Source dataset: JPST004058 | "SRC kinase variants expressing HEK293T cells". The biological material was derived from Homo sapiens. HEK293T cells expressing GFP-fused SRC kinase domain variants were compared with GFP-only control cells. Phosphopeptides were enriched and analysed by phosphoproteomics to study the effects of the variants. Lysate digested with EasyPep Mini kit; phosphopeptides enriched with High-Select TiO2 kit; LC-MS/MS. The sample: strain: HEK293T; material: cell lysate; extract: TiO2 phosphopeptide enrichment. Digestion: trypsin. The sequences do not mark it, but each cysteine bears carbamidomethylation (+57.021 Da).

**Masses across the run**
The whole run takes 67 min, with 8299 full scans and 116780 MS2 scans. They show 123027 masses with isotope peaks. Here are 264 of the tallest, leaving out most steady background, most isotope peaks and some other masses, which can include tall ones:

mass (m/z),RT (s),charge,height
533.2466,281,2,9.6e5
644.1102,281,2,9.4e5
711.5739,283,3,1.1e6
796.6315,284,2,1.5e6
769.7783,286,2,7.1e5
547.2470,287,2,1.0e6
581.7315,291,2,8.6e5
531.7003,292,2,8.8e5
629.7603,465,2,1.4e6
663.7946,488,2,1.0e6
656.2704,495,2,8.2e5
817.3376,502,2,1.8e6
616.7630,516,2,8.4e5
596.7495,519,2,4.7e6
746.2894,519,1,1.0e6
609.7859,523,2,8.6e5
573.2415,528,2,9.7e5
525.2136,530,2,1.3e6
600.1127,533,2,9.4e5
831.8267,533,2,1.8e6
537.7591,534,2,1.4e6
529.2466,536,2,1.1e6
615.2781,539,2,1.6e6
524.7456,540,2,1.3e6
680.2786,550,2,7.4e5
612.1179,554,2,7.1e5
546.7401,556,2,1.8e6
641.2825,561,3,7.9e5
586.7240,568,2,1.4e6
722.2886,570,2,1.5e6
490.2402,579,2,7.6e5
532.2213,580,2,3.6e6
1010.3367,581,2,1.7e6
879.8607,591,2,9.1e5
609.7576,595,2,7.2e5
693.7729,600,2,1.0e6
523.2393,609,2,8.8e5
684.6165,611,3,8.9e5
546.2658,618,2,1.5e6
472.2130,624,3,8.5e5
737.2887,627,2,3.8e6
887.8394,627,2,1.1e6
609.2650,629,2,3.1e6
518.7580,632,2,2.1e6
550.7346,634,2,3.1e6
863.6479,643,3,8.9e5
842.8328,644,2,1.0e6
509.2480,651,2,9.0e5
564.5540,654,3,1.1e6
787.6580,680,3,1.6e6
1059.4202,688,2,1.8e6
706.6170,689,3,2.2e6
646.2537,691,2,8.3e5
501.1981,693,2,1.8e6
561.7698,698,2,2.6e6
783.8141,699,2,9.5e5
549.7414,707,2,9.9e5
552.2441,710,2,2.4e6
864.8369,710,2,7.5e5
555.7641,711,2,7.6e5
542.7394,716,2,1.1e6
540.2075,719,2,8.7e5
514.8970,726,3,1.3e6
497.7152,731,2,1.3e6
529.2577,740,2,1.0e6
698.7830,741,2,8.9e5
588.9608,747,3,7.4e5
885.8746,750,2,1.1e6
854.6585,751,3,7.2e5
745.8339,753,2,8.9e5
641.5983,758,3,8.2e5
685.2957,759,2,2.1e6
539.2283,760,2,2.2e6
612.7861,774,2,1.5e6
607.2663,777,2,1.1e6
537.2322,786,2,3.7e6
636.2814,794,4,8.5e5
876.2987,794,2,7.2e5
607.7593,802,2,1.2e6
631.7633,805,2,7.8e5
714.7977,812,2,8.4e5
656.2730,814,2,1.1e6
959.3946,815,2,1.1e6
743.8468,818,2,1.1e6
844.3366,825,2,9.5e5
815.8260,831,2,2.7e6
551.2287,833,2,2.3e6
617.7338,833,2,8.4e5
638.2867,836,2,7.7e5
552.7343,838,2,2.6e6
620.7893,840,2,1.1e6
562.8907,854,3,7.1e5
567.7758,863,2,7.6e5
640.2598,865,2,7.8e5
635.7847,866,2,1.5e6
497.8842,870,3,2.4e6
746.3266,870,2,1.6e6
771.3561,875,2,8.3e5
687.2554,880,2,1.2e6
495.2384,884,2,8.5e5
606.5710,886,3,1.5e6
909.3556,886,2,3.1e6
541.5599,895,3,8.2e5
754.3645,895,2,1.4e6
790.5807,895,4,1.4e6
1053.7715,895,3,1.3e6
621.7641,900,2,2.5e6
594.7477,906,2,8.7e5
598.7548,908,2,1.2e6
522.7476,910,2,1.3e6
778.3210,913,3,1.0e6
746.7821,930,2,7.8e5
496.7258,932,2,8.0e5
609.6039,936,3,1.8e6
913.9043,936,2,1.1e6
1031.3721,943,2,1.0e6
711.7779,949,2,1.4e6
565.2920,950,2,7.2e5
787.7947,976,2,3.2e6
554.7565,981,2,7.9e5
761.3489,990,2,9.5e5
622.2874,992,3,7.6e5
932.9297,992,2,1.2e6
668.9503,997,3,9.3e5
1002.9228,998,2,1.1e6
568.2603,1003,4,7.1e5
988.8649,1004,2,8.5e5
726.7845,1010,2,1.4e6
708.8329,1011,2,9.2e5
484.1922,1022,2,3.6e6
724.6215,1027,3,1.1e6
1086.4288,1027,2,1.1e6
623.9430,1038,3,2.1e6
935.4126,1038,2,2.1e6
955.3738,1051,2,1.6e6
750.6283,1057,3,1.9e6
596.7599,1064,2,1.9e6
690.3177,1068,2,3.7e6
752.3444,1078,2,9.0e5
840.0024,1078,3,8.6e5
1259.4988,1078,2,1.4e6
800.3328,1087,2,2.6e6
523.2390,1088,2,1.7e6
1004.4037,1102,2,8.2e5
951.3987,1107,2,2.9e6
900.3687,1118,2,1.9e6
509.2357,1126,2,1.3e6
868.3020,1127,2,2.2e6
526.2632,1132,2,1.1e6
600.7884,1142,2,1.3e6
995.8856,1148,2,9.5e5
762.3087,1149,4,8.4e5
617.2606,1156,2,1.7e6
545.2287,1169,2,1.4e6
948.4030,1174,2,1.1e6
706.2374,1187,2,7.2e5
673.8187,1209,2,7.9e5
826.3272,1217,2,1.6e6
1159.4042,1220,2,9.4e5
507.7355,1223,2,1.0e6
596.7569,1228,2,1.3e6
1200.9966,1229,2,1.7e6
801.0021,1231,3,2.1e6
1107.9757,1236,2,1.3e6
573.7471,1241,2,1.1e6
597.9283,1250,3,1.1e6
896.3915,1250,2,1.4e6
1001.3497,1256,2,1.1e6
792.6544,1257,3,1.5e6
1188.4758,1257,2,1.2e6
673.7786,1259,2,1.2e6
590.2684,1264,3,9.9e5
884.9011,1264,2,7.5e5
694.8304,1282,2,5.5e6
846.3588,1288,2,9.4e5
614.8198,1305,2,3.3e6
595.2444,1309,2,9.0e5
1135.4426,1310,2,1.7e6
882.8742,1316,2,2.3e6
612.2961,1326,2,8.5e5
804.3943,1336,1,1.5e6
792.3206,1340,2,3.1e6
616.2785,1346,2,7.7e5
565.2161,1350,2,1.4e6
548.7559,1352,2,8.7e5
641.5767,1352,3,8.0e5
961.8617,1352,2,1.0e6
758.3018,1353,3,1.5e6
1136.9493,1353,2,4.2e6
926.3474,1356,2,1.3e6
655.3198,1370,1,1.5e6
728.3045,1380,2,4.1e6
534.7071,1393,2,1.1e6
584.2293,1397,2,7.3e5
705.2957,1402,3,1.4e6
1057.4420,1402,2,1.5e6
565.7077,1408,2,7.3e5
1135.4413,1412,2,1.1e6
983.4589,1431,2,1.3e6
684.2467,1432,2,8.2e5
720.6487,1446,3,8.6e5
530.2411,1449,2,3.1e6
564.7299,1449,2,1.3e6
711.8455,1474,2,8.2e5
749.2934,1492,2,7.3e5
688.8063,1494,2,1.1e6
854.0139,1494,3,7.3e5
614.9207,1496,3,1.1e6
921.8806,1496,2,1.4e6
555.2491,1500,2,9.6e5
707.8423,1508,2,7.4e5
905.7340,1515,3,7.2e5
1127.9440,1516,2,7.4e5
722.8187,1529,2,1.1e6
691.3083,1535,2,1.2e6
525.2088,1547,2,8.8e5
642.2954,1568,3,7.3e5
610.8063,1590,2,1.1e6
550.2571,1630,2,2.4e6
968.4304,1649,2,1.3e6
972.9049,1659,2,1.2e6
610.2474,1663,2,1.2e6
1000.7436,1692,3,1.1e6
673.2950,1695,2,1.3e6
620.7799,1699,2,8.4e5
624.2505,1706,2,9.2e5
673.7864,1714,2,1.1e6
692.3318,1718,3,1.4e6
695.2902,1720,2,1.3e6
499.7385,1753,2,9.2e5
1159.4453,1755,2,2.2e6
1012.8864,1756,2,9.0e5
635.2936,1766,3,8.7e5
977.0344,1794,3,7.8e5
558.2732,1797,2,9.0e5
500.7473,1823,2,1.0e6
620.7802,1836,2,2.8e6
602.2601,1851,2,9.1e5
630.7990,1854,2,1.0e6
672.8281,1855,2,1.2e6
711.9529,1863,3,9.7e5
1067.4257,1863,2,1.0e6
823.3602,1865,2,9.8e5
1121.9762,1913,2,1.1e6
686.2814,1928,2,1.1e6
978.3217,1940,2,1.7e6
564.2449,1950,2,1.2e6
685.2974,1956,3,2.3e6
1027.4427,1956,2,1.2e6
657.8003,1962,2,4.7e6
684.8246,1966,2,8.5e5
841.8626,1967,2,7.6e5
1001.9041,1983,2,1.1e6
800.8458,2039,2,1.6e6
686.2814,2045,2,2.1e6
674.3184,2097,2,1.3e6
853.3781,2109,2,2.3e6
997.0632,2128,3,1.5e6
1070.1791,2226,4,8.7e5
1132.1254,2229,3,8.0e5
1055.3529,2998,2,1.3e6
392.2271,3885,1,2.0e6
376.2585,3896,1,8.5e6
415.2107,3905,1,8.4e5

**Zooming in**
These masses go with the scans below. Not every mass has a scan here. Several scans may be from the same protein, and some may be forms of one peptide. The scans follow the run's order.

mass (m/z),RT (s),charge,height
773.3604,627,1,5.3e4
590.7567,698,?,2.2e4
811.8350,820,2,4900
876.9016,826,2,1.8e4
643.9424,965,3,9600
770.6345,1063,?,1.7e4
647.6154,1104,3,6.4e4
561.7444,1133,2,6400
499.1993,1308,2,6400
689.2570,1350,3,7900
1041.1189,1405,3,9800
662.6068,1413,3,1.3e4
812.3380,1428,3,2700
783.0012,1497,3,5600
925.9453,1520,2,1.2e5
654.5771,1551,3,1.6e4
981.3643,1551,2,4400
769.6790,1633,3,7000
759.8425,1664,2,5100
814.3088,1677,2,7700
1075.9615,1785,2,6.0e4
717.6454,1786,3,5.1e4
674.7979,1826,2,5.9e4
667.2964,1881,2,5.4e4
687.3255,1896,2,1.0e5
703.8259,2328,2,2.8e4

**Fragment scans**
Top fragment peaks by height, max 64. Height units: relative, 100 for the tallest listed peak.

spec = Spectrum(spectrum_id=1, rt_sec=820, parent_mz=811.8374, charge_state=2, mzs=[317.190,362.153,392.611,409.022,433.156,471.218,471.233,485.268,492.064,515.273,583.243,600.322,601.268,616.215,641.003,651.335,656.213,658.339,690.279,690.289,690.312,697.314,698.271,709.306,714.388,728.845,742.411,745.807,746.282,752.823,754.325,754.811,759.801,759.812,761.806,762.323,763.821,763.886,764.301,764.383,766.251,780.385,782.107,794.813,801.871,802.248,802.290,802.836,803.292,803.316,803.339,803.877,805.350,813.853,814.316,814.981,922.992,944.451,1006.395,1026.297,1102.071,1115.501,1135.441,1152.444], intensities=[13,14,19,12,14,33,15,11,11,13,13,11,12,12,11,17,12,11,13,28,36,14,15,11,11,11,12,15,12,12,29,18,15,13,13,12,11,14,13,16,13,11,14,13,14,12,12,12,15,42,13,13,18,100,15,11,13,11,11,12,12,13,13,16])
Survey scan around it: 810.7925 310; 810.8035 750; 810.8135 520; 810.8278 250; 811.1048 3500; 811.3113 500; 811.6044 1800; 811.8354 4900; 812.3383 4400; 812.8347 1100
Peak identities: 651.34: y5; 780.39: y6 +E; 1152.44: y8 +EY(+79.97); 690.29: y10 2+ +NI; 754.33: y11 2+ +Q; 471.22: b4; 1006.40: y7-NH3; 1135.44: y8-NH3; 745.81: y11-NH3 2+; 583.24: b5-NH3; 802.84: precursor-H2O 2+; 803.32: precursor-NH3 2+; 803.34: precursor-H2O 2+ iso1
ID: DQNIEY(+79.97)EHQNPR (0.90)

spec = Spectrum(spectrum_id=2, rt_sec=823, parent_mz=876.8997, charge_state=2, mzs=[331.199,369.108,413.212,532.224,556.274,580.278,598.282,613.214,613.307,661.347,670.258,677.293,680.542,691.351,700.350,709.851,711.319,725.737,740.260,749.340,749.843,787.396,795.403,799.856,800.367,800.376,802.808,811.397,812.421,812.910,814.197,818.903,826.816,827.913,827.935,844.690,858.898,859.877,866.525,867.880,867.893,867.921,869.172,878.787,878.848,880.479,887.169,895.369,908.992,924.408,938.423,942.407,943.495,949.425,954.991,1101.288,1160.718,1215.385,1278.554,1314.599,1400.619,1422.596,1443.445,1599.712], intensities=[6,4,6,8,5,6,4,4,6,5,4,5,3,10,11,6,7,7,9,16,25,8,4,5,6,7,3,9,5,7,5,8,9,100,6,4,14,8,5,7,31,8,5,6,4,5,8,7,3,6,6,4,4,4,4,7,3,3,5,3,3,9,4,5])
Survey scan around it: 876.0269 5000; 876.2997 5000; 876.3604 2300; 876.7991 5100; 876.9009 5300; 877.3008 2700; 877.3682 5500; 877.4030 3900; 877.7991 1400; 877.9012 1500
Peak identities: 331.20: y3 +PSK; 711.32: y6 +GRS(+79.97); 942.41: y9 +GSS; 1400.62: y14; 749.34: y15 2+ +P; 799.86: y16 2+ +T; 598.28: b7; 811.40: b9 +NV; 1422.60: b15; 943.50: y10-H3PO4; 700.35: y15-H3PO4 2+; 580.28: b7-H2O; 938.42: b11-NH3; 827.91: precursor-H3PO4 2+; 867.89: precursor-H2O 2+; 556.27: internal-PSGTNV; 749.84: y15 2+ iso1
ID: GPTPSGTNVGSSGRS(+79.97)PSK (0.90)

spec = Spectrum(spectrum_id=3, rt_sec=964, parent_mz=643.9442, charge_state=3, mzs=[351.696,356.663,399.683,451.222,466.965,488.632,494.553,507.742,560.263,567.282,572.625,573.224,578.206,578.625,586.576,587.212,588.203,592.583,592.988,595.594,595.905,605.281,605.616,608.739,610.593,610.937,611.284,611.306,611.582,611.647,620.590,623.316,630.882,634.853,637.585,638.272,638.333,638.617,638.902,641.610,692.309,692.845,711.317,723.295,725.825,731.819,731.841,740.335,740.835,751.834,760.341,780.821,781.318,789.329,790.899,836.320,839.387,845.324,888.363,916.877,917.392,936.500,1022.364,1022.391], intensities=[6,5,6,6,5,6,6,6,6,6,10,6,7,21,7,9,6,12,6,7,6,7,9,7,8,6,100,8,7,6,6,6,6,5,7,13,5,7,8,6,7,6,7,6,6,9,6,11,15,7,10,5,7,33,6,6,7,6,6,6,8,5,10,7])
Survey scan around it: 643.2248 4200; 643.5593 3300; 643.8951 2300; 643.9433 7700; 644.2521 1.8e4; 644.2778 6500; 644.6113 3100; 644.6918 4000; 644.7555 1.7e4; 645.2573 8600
Peak identities: 711.32: y6; 399.68: y7 2+ +S; 1022.36: y9 +GS(+79.97); 789.33: y15 2+; 888.36: y17 2+ +PT; 592.58: y17 3+; 916.88: y18 2+ +G; 781.32: y7-NH3; 740.34: y15-H3PO4 2+; 780.82: y15-NH3 2+; 839.39: y17-H3PO4 2+; 611.28: precursor-H3PO4 3+; 638.27: precursor-NH3 3+; 740.84: y15-H3PO4 2+ iso1
ID: PGPTPSGTNVGS(+79.97)SGRS(+79.97)PSK (0.25) / PGPTPSGTNVGSS(+79.97)GRS(+79.97)PSK (0.25) / PGPTPSGTNVGS(+79.97)SGRSPS(+79.97)K (0.10) / PGPTPSGTNVGSS(+79.97)GRSPS(+79.97)K (0.10)
The doubt is over which residue is modified.

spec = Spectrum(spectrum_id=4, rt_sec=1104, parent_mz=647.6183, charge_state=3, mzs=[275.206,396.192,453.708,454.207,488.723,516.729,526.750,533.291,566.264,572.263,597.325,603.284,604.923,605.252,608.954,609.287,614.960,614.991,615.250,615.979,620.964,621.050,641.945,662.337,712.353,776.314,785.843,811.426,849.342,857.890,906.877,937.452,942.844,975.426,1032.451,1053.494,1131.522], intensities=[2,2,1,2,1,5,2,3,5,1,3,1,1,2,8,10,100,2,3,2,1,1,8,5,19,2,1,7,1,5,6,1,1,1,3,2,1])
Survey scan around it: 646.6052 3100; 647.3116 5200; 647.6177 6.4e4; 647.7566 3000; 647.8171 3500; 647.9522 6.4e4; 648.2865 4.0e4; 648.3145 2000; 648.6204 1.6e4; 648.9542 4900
Peak identities: none made
ID: no peptide assigned

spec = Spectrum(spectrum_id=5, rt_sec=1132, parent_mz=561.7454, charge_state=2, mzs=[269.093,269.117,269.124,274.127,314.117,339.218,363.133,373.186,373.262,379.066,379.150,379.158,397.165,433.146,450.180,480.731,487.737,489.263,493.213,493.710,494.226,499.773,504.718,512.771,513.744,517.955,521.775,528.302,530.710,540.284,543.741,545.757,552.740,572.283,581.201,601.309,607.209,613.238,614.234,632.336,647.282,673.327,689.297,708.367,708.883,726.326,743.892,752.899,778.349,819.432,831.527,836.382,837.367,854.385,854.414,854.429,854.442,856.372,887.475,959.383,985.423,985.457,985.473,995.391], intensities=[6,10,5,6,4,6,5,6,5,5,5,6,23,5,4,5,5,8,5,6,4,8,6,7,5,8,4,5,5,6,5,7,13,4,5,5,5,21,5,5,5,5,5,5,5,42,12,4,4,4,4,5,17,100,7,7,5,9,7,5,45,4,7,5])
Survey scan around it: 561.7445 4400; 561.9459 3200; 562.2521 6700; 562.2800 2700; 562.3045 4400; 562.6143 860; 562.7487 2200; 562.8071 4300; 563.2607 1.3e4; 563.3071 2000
Peak identities: 450.18: y3 +CDR; 613.24: y4 +Y; 726.33: y5 +L; 854.39: y6 +Q; 985.42: y7 +M; 493.21: y7 2+; 397.17: b3 +HMQ; 433.15: y3-NH3; 836.38: y6-H2O; 837.37: y6-NH3; 379.16: b3-H2O; 552.74: precursor-H2O 2+; 493.71: y7 2+ iso1
ID: HMQLYCDR (0.99)

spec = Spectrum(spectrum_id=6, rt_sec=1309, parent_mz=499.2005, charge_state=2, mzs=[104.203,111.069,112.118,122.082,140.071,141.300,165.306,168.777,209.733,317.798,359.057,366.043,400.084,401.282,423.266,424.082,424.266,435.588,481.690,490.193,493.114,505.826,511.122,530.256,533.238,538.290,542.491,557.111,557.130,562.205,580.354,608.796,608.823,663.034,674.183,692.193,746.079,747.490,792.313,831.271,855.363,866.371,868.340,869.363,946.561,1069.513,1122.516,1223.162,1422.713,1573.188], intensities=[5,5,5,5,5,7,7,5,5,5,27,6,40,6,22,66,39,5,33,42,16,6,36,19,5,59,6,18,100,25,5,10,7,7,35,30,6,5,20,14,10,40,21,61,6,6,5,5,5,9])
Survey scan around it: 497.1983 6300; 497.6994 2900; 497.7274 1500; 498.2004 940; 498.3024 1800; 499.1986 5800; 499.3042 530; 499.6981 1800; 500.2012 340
Peak identities: 423.27: y3 +YLK; 538.29: y4 +D; 868.34: y6 +SY(+79.97); 557.13: b4-H2O; 490.19: precursor-H2O 2+
ID: ESY(+79.97)DYLK (0.85) / ES(+79.97)YDYLK (0.05)
The doubt is over which residue is modified.

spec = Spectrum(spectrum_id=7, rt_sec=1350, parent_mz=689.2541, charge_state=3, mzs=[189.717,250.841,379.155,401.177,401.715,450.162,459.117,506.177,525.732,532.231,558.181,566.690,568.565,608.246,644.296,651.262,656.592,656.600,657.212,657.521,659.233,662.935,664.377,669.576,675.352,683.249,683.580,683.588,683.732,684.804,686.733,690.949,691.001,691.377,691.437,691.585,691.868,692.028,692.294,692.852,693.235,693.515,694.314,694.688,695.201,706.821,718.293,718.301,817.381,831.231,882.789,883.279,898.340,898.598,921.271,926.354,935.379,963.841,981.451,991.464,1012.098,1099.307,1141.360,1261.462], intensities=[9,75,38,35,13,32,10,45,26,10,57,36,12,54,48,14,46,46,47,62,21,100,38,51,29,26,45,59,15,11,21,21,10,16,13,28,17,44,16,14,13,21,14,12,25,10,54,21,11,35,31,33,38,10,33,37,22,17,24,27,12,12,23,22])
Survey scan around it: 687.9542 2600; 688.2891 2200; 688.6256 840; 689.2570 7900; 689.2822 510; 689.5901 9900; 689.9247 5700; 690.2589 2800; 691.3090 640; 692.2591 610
Peak identities: 566.69: y7 2+; 401.18: b3 +RDE; 718.30: b5 +MW; 558.18: y7-NH3 2+; 656.60: precursor-H3PO4 3+; 683.25: precursor-H2O 3+; 683.58: precursor-NH3 3+; 683.59: precursor-H2O 3+ iso1
ID: RDEMWSEGRY(+79.97)EY(+79.97)ER (0.55)

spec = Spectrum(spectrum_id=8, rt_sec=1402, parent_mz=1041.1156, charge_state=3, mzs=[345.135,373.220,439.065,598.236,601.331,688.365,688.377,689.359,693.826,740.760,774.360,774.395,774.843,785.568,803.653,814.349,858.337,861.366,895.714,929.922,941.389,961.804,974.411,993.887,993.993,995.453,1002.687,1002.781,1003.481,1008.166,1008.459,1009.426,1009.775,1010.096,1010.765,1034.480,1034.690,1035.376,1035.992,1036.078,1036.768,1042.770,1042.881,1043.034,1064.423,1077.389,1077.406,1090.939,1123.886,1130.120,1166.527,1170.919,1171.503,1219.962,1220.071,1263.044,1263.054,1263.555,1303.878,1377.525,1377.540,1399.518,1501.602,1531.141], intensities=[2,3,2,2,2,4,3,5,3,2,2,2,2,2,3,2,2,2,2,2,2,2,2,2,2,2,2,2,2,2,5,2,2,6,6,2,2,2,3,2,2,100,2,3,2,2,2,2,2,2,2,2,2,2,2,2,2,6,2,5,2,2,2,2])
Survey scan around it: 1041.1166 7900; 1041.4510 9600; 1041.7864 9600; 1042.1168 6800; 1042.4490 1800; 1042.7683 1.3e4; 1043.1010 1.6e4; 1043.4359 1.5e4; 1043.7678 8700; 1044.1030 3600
Peak identities: 693.83: y12 2+; 929.92: y16 2+; 1263.05: y22 2+; 974.41: y26 3+; 1008.46: precursor-H3PO4 3+
ID: SLAASS(+79.97)PPPCSQPSQCPEEKPQESSPMK (0.40) / SLAAS(+79.97)SPPPCSQPSQCPEEKPQESSPMK (0.10) / S(+79.97)LAASSPPPCSQPSQCPEEKPQESSPMK (0.05)
The doubt is over which residue is modified.

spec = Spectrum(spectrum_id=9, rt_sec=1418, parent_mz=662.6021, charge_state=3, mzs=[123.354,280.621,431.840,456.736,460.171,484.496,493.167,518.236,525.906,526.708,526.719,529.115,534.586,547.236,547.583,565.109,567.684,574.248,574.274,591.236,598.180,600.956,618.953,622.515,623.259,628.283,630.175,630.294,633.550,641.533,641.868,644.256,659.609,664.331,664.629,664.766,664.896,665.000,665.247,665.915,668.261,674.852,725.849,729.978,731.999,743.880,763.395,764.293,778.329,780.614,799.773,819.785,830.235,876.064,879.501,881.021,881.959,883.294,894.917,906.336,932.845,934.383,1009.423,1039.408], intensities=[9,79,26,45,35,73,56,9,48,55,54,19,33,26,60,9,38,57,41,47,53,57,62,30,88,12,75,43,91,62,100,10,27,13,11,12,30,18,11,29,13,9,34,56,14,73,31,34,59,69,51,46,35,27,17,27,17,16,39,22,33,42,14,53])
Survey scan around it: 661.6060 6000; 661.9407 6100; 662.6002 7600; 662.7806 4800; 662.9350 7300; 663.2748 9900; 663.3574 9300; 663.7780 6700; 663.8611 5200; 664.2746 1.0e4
Peak identities: 526.71: y7 2+; 591.24: y8 2+ +E; 934.38: b7; 574.25: b9 2+ +GR; 906.34: b13 2+
ID: RDEMWSEGRY(+79.97)EYER (0.45) / RDEMWSEGRYEY(+79.97)ER (0.45)
The doubt is over which residue is modified.

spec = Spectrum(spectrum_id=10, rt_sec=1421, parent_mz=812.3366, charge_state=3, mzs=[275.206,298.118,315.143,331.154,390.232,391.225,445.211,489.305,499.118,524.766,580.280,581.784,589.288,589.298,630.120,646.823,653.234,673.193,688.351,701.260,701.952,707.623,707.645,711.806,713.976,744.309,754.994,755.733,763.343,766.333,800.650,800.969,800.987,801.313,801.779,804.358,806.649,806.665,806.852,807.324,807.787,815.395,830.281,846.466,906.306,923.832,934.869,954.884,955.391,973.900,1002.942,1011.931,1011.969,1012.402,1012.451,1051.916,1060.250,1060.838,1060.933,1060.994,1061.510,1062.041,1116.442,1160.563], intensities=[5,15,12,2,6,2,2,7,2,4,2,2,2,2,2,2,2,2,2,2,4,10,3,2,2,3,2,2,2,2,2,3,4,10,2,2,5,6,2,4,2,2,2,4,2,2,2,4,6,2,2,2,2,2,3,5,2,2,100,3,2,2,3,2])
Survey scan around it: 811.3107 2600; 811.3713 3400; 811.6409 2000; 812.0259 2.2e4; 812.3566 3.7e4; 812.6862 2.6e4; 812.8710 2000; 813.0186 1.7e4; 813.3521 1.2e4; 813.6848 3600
Peak identities: none made
ID: not identified

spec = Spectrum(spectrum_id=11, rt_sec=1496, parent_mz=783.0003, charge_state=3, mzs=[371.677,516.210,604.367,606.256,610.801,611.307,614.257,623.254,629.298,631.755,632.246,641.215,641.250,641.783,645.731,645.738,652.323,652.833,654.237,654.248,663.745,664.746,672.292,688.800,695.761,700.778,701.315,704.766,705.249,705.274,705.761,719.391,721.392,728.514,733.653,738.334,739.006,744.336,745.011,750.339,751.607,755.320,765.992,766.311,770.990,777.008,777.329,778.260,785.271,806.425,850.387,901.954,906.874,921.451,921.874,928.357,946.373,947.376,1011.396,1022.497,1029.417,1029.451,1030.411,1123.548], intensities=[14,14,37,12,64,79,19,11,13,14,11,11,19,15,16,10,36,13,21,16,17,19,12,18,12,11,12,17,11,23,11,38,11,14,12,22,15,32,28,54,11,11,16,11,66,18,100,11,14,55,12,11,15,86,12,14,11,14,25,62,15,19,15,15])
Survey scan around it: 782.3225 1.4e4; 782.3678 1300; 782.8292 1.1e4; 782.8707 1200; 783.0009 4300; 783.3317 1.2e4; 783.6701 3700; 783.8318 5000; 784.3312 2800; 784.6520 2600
Peak identities: 604.37: y6; 719.39: y7 +D; 806.43: y8 +S; 921.45: y9 +D; 1022.50: y10 +T; 1123.55: y11 +T; 610.80: y12 2+ +P; 701.32: y13 2+ +T(+79.97); 906.87: y16 2+ +HCN; 672.29: b5; 946.37: b7 +CN; 652.32: y13-H3PO4 2+; 928.36: b7-H2O; 1029.42: b8-H3PO4; 614.26: b10-H3PO4 2+; 654.24: b10-H2O 2+; 704.77: b11-H2O 2+; 705.25: b11-NH3 2+; 750.34: precursor-H3PO4 3+; 777.33: precursor-NH3 3+; 611.31: y12 2+ iso1
ID: EYIEHCNT(+79.97)PTTDSDSSIAVK (0.99)

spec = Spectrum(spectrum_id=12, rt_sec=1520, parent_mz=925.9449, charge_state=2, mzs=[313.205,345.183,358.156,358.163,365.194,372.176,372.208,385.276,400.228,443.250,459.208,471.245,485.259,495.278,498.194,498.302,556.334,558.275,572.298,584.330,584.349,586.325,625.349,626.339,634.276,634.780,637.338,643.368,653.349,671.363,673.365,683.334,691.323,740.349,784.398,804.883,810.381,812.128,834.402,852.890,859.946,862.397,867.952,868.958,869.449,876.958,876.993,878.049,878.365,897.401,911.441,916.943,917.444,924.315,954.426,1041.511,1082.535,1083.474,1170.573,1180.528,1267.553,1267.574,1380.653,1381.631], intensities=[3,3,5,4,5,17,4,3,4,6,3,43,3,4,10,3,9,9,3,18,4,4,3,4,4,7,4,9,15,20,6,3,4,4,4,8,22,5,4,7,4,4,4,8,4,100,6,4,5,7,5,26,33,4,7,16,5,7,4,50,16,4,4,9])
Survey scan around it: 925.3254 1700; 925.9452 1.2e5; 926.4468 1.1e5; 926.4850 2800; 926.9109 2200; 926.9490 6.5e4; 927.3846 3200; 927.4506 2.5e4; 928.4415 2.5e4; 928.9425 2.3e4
Peak identities: 498.19: y4; 810.38: y7 +PSK; 897.40: y8 +S; 954.43: y9 +G; 1083.47: y10 +E; 1180.53: y11 +P; 1267.55: y12 +S; 634.28: y12 2+; 1380.65: y13 +L; 740.35: y14 2+ +V; 804.88: y15 2+ +E; 372.18: b3 +IEE; 471.25: b4 +V; 584.33: b5 +L; 671.36: b6 +S; 1041.51: b10; 852.89: b16 2+; 1082.54: y11-H3PO4; 653.35: b6-H2O; 443.25: a4; 556.33: a5; 643.37: a6; 876.96: precursor-H3PO4 2+; 916.94: precursor-H2O 2+; 917.44: precursor-NH3 2+; 358.16: internal-EEV
ID: IEEVLSPEGSPSKS(+79.97)PSK (0.75) / IEEVLSPEGSPSKSPS(+79.97)K (0.20)
The doubt is over which residue is modified.

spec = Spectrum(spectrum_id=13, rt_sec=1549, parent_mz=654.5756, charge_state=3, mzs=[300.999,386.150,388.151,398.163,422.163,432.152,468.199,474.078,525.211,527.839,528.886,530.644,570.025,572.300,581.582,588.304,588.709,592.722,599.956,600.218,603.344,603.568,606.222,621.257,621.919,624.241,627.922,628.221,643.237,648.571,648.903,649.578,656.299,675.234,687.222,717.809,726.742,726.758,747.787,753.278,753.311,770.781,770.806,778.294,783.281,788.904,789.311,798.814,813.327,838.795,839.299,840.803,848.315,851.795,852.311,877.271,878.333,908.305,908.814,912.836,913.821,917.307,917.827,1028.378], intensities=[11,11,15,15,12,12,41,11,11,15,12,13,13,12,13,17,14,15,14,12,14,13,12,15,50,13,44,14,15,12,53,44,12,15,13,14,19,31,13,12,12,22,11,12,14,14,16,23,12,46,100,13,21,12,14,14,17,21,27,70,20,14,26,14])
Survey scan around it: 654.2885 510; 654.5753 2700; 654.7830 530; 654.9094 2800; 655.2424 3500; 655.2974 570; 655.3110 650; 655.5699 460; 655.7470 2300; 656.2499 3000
Peak identities: 422.16: y3 +CDK; 778.29: y5 +Y(+79.97)L; 525.21: y7 2+ +DR; 726.74: y9 2+ +Y(+79.97)C; 783.28: y10 2+ +L; 912.84: y12 2+ +MQ; 753.28: b5; 592.72: b8 2+ +CDR; 770.78: b10 2+ +Y(+79.97)L; 908.31: b12 2+ +CD; 838.80: y11-NH3 2+; 621.92: precursor-H3PO4 3+; 648.57: precursor-H2O 3+; 648.90: precursor-NH3 3+; 908.81: b12 2+ iso1
ID: HMQLY(+79.97)CDRY(+79.97)LCDK (0.99)

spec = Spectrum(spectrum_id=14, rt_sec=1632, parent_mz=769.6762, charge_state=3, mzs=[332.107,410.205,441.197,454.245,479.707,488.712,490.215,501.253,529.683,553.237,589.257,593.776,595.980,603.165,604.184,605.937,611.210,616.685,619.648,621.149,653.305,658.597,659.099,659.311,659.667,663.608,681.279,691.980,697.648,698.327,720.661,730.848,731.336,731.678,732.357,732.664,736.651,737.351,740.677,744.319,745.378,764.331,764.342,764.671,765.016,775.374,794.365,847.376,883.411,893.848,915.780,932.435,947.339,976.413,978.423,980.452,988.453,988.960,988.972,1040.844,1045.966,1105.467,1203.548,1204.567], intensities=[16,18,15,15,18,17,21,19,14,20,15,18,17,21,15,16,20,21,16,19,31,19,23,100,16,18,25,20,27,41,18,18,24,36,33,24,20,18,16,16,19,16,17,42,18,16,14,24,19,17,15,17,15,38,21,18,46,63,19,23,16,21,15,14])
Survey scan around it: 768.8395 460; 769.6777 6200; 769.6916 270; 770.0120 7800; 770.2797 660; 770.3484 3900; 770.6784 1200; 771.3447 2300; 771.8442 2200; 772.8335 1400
Peak identities: 847.38: y6; 976.41: y7 +E; 488.71: y7 2+; 988.45: y16 2+; 659.31: y16 3+; 1045.97: y17 2+ +D; 697.65: y17 3+; 731.34: y18 3+ +T; 332.11: b3 +DTD; 1203.55: b11; 479.71: y7-H2O 2+; 593.78: b11-NH3 2+; 893.85: b15-H2O 2+; 988.96: y16 2+ iso1
ID: DTDPDSKPFSLQETY(+79.97)EAKR (0.90)

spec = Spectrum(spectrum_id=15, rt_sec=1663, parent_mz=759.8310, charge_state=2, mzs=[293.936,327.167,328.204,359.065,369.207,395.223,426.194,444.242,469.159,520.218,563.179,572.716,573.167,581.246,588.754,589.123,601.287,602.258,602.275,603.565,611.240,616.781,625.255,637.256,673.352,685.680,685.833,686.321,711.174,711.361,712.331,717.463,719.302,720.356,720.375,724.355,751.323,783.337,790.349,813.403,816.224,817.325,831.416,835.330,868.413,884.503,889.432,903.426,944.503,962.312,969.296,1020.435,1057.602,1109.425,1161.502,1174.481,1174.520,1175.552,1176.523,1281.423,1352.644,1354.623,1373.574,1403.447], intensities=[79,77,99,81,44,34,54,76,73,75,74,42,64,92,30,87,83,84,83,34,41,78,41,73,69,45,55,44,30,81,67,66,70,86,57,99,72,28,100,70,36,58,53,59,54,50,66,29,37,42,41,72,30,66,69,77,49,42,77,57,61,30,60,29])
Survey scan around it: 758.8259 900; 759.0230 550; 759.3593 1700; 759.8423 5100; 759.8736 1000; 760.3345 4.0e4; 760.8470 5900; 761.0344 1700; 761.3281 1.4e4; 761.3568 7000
Peak identities: 719.30: y5; 962.31: y6 +Y(+79.97); 1174.48: y8 +VL; 444.24: b4; 572.72: b8 2+; 327.17: b3-H2O; 783.34: b6-NH3; 751.32: precursor-NH3 2+
ID: KSEVLY(+79.97)Y(+79.97)TVEK (0.90)

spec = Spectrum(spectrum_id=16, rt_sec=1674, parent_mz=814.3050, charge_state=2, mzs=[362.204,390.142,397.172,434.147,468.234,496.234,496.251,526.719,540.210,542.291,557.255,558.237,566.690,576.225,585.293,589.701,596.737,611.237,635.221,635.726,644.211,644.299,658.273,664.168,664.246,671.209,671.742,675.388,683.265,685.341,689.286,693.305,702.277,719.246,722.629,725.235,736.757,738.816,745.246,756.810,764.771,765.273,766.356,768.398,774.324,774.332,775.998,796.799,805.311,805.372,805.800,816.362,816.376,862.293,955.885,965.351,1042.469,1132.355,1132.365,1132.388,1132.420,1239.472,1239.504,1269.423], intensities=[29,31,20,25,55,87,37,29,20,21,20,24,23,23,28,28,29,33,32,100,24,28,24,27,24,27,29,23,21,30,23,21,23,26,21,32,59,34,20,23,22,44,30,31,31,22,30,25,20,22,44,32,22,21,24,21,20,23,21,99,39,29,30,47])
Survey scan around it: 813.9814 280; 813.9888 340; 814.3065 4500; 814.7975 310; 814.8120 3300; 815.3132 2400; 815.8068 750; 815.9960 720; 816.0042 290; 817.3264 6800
Peak identities: 390.14: y2 +Y(+79.97)K; 576.23: y3 +W; 1132.39: y7; 566.69: y7 2+; 1269.42: y8 +H; 635.22: y8 2+; 764.77: y11 2+ +GMA; 496.23: b5; 965.35: b8 +PY(+79.97)E; 468.23: a5; 805.31: precursor-H2O 2+; 805.80: precursor-NH3 2+
ID: VGMAHPY(+79.97)ESWY(+79.97)K (0.95)

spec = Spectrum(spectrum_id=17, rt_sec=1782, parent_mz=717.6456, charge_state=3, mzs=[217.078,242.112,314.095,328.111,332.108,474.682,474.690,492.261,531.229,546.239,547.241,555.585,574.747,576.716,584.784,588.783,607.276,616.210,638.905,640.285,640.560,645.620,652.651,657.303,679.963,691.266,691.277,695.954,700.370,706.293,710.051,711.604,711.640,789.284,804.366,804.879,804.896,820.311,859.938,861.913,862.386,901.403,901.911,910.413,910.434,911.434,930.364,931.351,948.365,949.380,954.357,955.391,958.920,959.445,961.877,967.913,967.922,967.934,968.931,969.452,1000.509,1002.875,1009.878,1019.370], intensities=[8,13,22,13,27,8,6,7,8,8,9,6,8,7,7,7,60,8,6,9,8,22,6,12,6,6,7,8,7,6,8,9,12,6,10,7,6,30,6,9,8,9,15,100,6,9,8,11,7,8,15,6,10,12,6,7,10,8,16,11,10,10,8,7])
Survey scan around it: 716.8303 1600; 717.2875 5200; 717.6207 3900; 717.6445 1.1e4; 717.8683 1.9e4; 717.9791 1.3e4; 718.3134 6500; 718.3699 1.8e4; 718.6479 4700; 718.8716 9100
Relative to scan 14, this peptide measures about 156.09 Da lighter. Shared peaks include scan 14's b3. Shifted by that mass, divided by the ion's charge: scan 14's y7 to 820.31 (y6 here), y16 2+ to 910.41 (y15 2+ here), y16 3+ to 607.28 (y15 3+ here), y17 2+ to 967.92 (y16 2+ here), y17 3+ to 645.62 (y16 3+ here).
Peak identities: 691.27: y5; 820.31: y6 +E; 948.37: y7 +Q; 474.69: y7 2+; 531.23: y8 2+ +L; 574.75: y9 2+ +S; 804.37: y13 2+; 910.41: y15 2+ +PD; 607.28: y15 3+; 967.92: y16 2+ +D; 645.62: y16 3+; 217.08: b2 +DT; 332.11: b3 +D; 930.36: y7-H2O; 931.35: y7-NH3; 901.40: y15-H2O 2+; 901.91: y15-NH3 2+; 958.92: y16-H2O 2+; 314.10: b3-H2O; 657.30: b12-H2O 2+; 711.64: precursor-H2O 3+; 328.11: internal-DPD
ID: DTDPDSKPFSLQETY(+79.97)EAK (0.90)

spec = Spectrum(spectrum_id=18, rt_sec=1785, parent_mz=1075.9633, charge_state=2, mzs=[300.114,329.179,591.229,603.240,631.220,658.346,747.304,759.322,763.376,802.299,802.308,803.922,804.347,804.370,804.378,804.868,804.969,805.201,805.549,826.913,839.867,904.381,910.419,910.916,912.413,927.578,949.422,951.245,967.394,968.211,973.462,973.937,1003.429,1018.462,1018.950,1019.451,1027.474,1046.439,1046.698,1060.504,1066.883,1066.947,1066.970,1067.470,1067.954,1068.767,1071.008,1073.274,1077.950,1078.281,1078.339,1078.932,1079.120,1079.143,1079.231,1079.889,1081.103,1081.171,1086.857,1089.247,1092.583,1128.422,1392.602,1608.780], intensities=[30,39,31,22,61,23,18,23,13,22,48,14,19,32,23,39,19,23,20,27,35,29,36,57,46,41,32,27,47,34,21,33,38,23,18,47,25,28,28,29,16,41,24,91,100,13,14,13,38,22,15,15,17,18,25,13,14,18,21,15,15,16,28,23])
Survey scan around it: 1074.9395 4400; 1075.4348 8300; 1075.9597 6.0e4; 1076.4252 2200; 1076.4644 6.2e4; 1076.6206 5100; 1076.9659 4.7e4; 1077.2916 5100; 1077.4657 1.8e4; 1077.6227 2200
Peak identities: 1392.60: y11; 804.37: y13 2+ +SK; 910.42: y15 2+ +PD; 1018.46: y17 2+ +TD; 631.22: b6; 759.32: b7 +K; 1003.43: b9 +PF; 967.39: b16 2+; 329.18: y3-H2O; 802.30: y6-H2O; 1066.95: precursor-H2O 2+; 804.87: y13 2+ iso1; 910.92: y15 2+ iso1
ID: DTDPDSKPFSLQETY(+79.97)EAK (0.45) / DTDPDSKPFS(+79.97)LQETYEAK (0.30) / DTDPDSKPFSLQET(+79.97)YEAK (0.10)
The doubt is over which residue is modified.

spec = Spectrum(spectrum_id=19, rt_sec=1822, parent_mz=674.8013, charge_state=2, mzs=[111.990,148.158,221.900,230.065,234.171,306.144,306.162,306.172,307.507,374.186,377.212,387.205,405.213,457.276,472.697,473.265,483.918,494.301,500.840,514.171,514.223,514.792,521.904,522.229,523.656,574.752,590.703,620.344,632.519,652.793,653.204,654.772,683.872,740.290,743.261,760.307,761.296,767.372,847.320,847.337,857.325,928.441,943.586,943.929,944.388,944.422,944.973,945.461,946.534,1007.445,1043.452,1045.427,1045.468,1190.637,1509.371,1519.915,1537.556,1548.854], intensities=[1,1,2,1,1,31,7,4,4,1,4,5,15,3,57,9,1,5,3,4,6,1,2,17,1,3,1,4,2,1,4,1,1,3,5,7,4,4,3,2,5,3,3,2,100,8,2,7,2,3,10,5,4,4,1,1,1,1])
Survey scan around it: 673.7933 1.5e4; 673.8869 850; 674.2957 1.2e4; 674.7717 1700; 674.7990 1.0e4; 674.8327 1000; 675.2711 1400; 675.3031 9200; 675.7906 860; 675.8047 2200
Peak identities: 760.31: y5; 847.34: y6 +S; 944.39: y7 +P; 472.70: y7 2+; 1043.45: y8 +V; 522.23: y8 2+; 306.14: b3 +TGF; 405.21: b4 +V; 1045.43: b9; 387.21: b4-H2O
ID: TGFVPSNY(+79.97)VER (0.99)

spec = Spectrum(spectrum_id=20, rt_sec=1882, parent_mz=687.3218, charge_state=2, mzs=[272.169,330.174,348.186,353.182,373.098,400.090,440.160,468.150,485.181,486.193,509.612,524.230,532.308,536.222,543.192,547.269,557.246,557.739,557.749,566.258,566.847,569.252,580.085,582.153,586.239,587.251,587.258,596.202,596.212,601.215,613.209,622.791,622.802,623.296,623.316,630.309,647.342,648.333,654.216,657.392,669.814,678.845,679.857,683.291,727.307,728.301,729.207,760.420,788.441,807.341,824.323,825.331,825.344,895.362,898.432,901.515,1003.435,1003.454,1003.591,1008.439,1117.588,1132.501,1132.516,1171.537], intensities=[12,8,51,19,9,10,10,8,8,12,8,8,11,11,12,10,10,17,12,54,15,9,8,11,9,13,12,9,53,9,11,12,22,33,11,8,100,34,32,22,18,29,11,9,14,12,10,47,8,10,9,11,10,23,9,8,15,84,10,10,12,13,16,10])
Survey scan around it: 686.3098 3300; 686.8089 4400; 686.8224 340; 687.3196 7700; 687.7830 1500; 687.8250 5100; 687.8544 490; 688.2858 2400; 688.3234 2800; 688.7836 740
Peak identities: 348.19: y3 +SNK; 532.31: y5 +AI; 647.34: y6 +D; 760.42: y7 +I; 1003.45: y8 +Y(+79.97); 566.26: y9 2+ +Q; 622.80: y10 2+ +L; 727.31: b5; 330.17: y3-H2O; 630.31: y6-NH3; 557.25: y9-H2O 2+; 557.75: y9-NH3 2+; 353.18: b3-H2O; 596.21: b4-H2O; 824.32: b6-H2O; 895.36: b7-H2O; 1008.44: b8-H2O; 485.18: internal-LQY(+79.97)
ID: ELQY(+79.97)IDAISNK (0.99)

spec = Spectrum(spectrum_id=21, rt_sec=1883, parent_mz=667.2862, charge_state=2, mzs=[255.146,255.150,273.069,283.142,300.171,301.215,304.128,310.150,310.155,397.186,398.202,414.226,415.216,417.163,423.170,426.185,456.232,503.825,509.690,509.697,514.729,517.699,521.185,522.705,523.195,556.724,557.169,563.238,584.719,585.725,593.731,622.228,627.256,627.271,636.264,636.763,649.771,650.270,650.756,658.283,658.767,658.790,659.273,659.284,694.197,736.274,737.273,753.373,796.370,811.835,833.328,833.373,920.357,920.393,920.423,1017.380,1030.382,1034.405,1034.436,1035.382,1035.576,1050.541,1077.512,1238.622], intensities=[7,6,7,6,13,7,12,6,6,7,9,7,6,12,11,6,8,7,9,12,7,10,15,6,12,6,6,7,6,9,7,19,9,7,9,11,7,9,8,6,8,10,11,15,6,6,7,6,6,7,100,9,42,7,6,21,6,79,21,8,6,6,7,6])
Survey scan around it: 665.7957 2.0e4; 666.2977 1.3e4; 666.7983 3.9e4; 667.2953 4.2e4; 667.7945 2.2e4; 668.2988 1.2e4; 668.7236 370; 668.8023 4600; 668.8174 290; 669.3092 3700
Peak identities: 521.19: y3 +Y(+79.97)MK; 622.23: y4 +T; 736.27: y5 +N; 833.33: y6 +P; 417.16: y6 2+; 920.36: y7 +S; 1034.41: y8 +N; 517.70: y8 2+; 300.17: b2 +WL; 1017.38: y8-NH3; 397.19: b3-NH3; 796.37: b7-NH3; 658.28: precursor-H2O 2+; 658.77: precursor-NH3 2+; 659.27: precursor-NH3 2+ iso1
ID: WLNSPNTY(+79.97)MK (0.99)

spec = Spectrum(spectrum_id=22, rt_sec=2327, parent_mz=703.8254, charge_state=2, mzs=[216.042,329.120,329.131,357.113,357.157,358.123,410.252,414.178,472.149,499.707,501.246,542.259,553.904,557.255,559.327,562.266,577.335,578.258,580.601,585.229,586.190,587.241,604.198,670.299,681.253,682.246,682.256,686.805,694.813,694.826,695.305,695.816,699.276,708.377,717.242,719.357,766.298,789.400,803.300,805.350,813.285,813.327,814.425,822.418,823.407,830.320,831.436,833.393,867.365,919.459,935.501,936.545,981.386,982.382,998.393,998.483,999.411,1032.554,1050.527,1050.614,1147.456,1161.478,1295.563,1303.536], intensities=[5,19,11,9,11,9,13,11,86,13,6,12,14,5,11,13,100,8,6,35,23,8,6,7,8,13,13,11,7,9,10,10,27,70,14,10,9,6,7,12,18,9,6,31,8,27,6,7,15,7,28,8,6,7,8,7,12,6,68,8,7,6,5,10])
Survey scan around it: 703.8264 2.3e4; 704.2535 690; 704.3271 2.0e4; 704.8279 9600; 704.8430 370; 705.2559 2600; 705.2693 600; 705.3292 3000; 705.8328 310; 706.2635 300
Peak identities: 577.34: y5; 708.38: y6 +M; 822.42: y7 +N; 935.50: y8 +L; 1050.53: y9 +D; 472.15: b3 +LY(+79.97)D; 585.23: b4 +L; 699.28: b5 +N; 830.32: b6 +M; 998.39: b8 +PA; 1161.48: b9 +Y; 682.25: b5-NH3; 813.29: b6-NH3; 981.39: b8-NH3; 329.13: a2; 694.81: precursor-H2O 2+; 695.31: precursor-NH3 2+; 414.18: internal-NMPA; 586.19: internal-Y(+79.97)DLN; 216.04: immonium Y(ph); 982.38: b8-NH3 iso1
ID: LY(+79.97)DLNMPAYVK (0.98)

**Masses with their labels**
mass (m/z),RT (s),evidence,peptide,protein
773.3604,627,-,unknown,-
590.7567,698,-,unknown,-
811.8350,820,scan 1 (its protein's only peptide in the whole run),DQNIEY(+79.97)EHQNPR,ZNF440 (rests on one peptide)
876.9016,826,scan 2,GPTPSGTNVGSSGRS(+79.97)PSK,SEC61B
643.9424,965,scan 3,PGPTPSGTNVGS(+79.97)SGRS(+79.97)PSK (only a guess),"SEC61B, if the peptide is right"
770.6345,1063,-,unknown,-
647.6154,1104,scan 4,unknown,-
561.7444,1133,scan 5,HMQLYCDR,MCM5
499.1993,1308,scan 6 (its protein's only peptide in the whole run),ESY(+79.97)DYLK (site uncertain),VPS29 (rests on one peptide)
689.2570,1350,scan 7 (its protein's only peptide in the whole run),RDEMWSEGRY(+79.97)EY(+79.97)ER (uncertain),"PPHLN1, if the peptide is right (rests on one peptide)"
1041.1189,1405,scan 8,SLAASS(+79.97)PPPCSQPSQCPEEKPQESSPMK (only a guess),"TSEN54, if the peptide is right"
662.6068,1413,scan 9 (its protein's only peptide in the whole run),RDEMWSEGRY(+79.97)EYER (site uncertain),PPHLN1 (rests on one peptide)
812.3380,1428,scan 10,unknown,-
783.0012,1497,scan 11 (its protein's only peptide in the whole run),EYIEHCNT(+79.97)PTTDSDSSIAVK,DNAAF2 (rests on one peptide)
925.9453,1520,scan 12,IEEVLSPEGSPSKS(+79.97)PSK (site uncertain),ADD3
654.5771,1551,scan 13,HMQLY(+79.97)CDRY(+79.97)LCDK,MCM5
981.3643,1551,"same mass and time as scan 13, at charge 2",HMQLY(+79.97)CDRY(+79.97)LCDK,MCM5
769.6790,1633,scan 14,DTDPDSKPFSLQETY(+79.97)EAKR,SEPTIN11 (or a close relative)
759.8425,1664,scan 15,KSEVLY(+79.97)Y(+79.97)TVEK,IP6K2
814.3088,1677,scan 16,VGMAHPY(+79.97)ESWY(+79.97)K,SP9
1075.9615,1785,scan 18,DTDPDSKPFSLQETY(+79.97)EAK (site uncertain),SEPTIN11 (or a close relative)
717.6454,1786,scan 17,DTDPDSKPFSLQETY(+79.97)EAK,SEPTIN11 (or a close relative)
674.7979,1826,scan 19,TGFVPSNY(+79.97)VER,NCK1
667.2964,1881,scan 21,WLNSPNTY(+79.97)MK,ADD3
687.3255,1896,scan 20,ELQY(+79.97)IDAISNK,BAIAP2
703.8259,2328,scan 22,LY(+79.97)DLNMPAYVK,NCK1

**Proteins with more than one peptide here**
- Scans 5 and 13: 2 peptides of DNA replication licensing factor MCM5 (MCM5, P33992). These scans cover residues 244-256 of its 734 residues.
- Scans 12 and 21: 2 peptides of Gamma-adducin (ADD3, Q9UEY8). These scans cover residues 439-448 and 668-684 of its 706 residues.
- Scans 14, 17 and 18: 2 peptides of Septin-11 (SEPTIN11, Q9NVA2). These scans cover residues 309-327 of its 429 residues. Each could also come from a close relative.
- Scans 19 and 22: 2 peptides of SH2/SH3 adapter protein NCK1 (NCK1, P16333). These scans cover residues 48-58 and 104-114 of its 377 residues.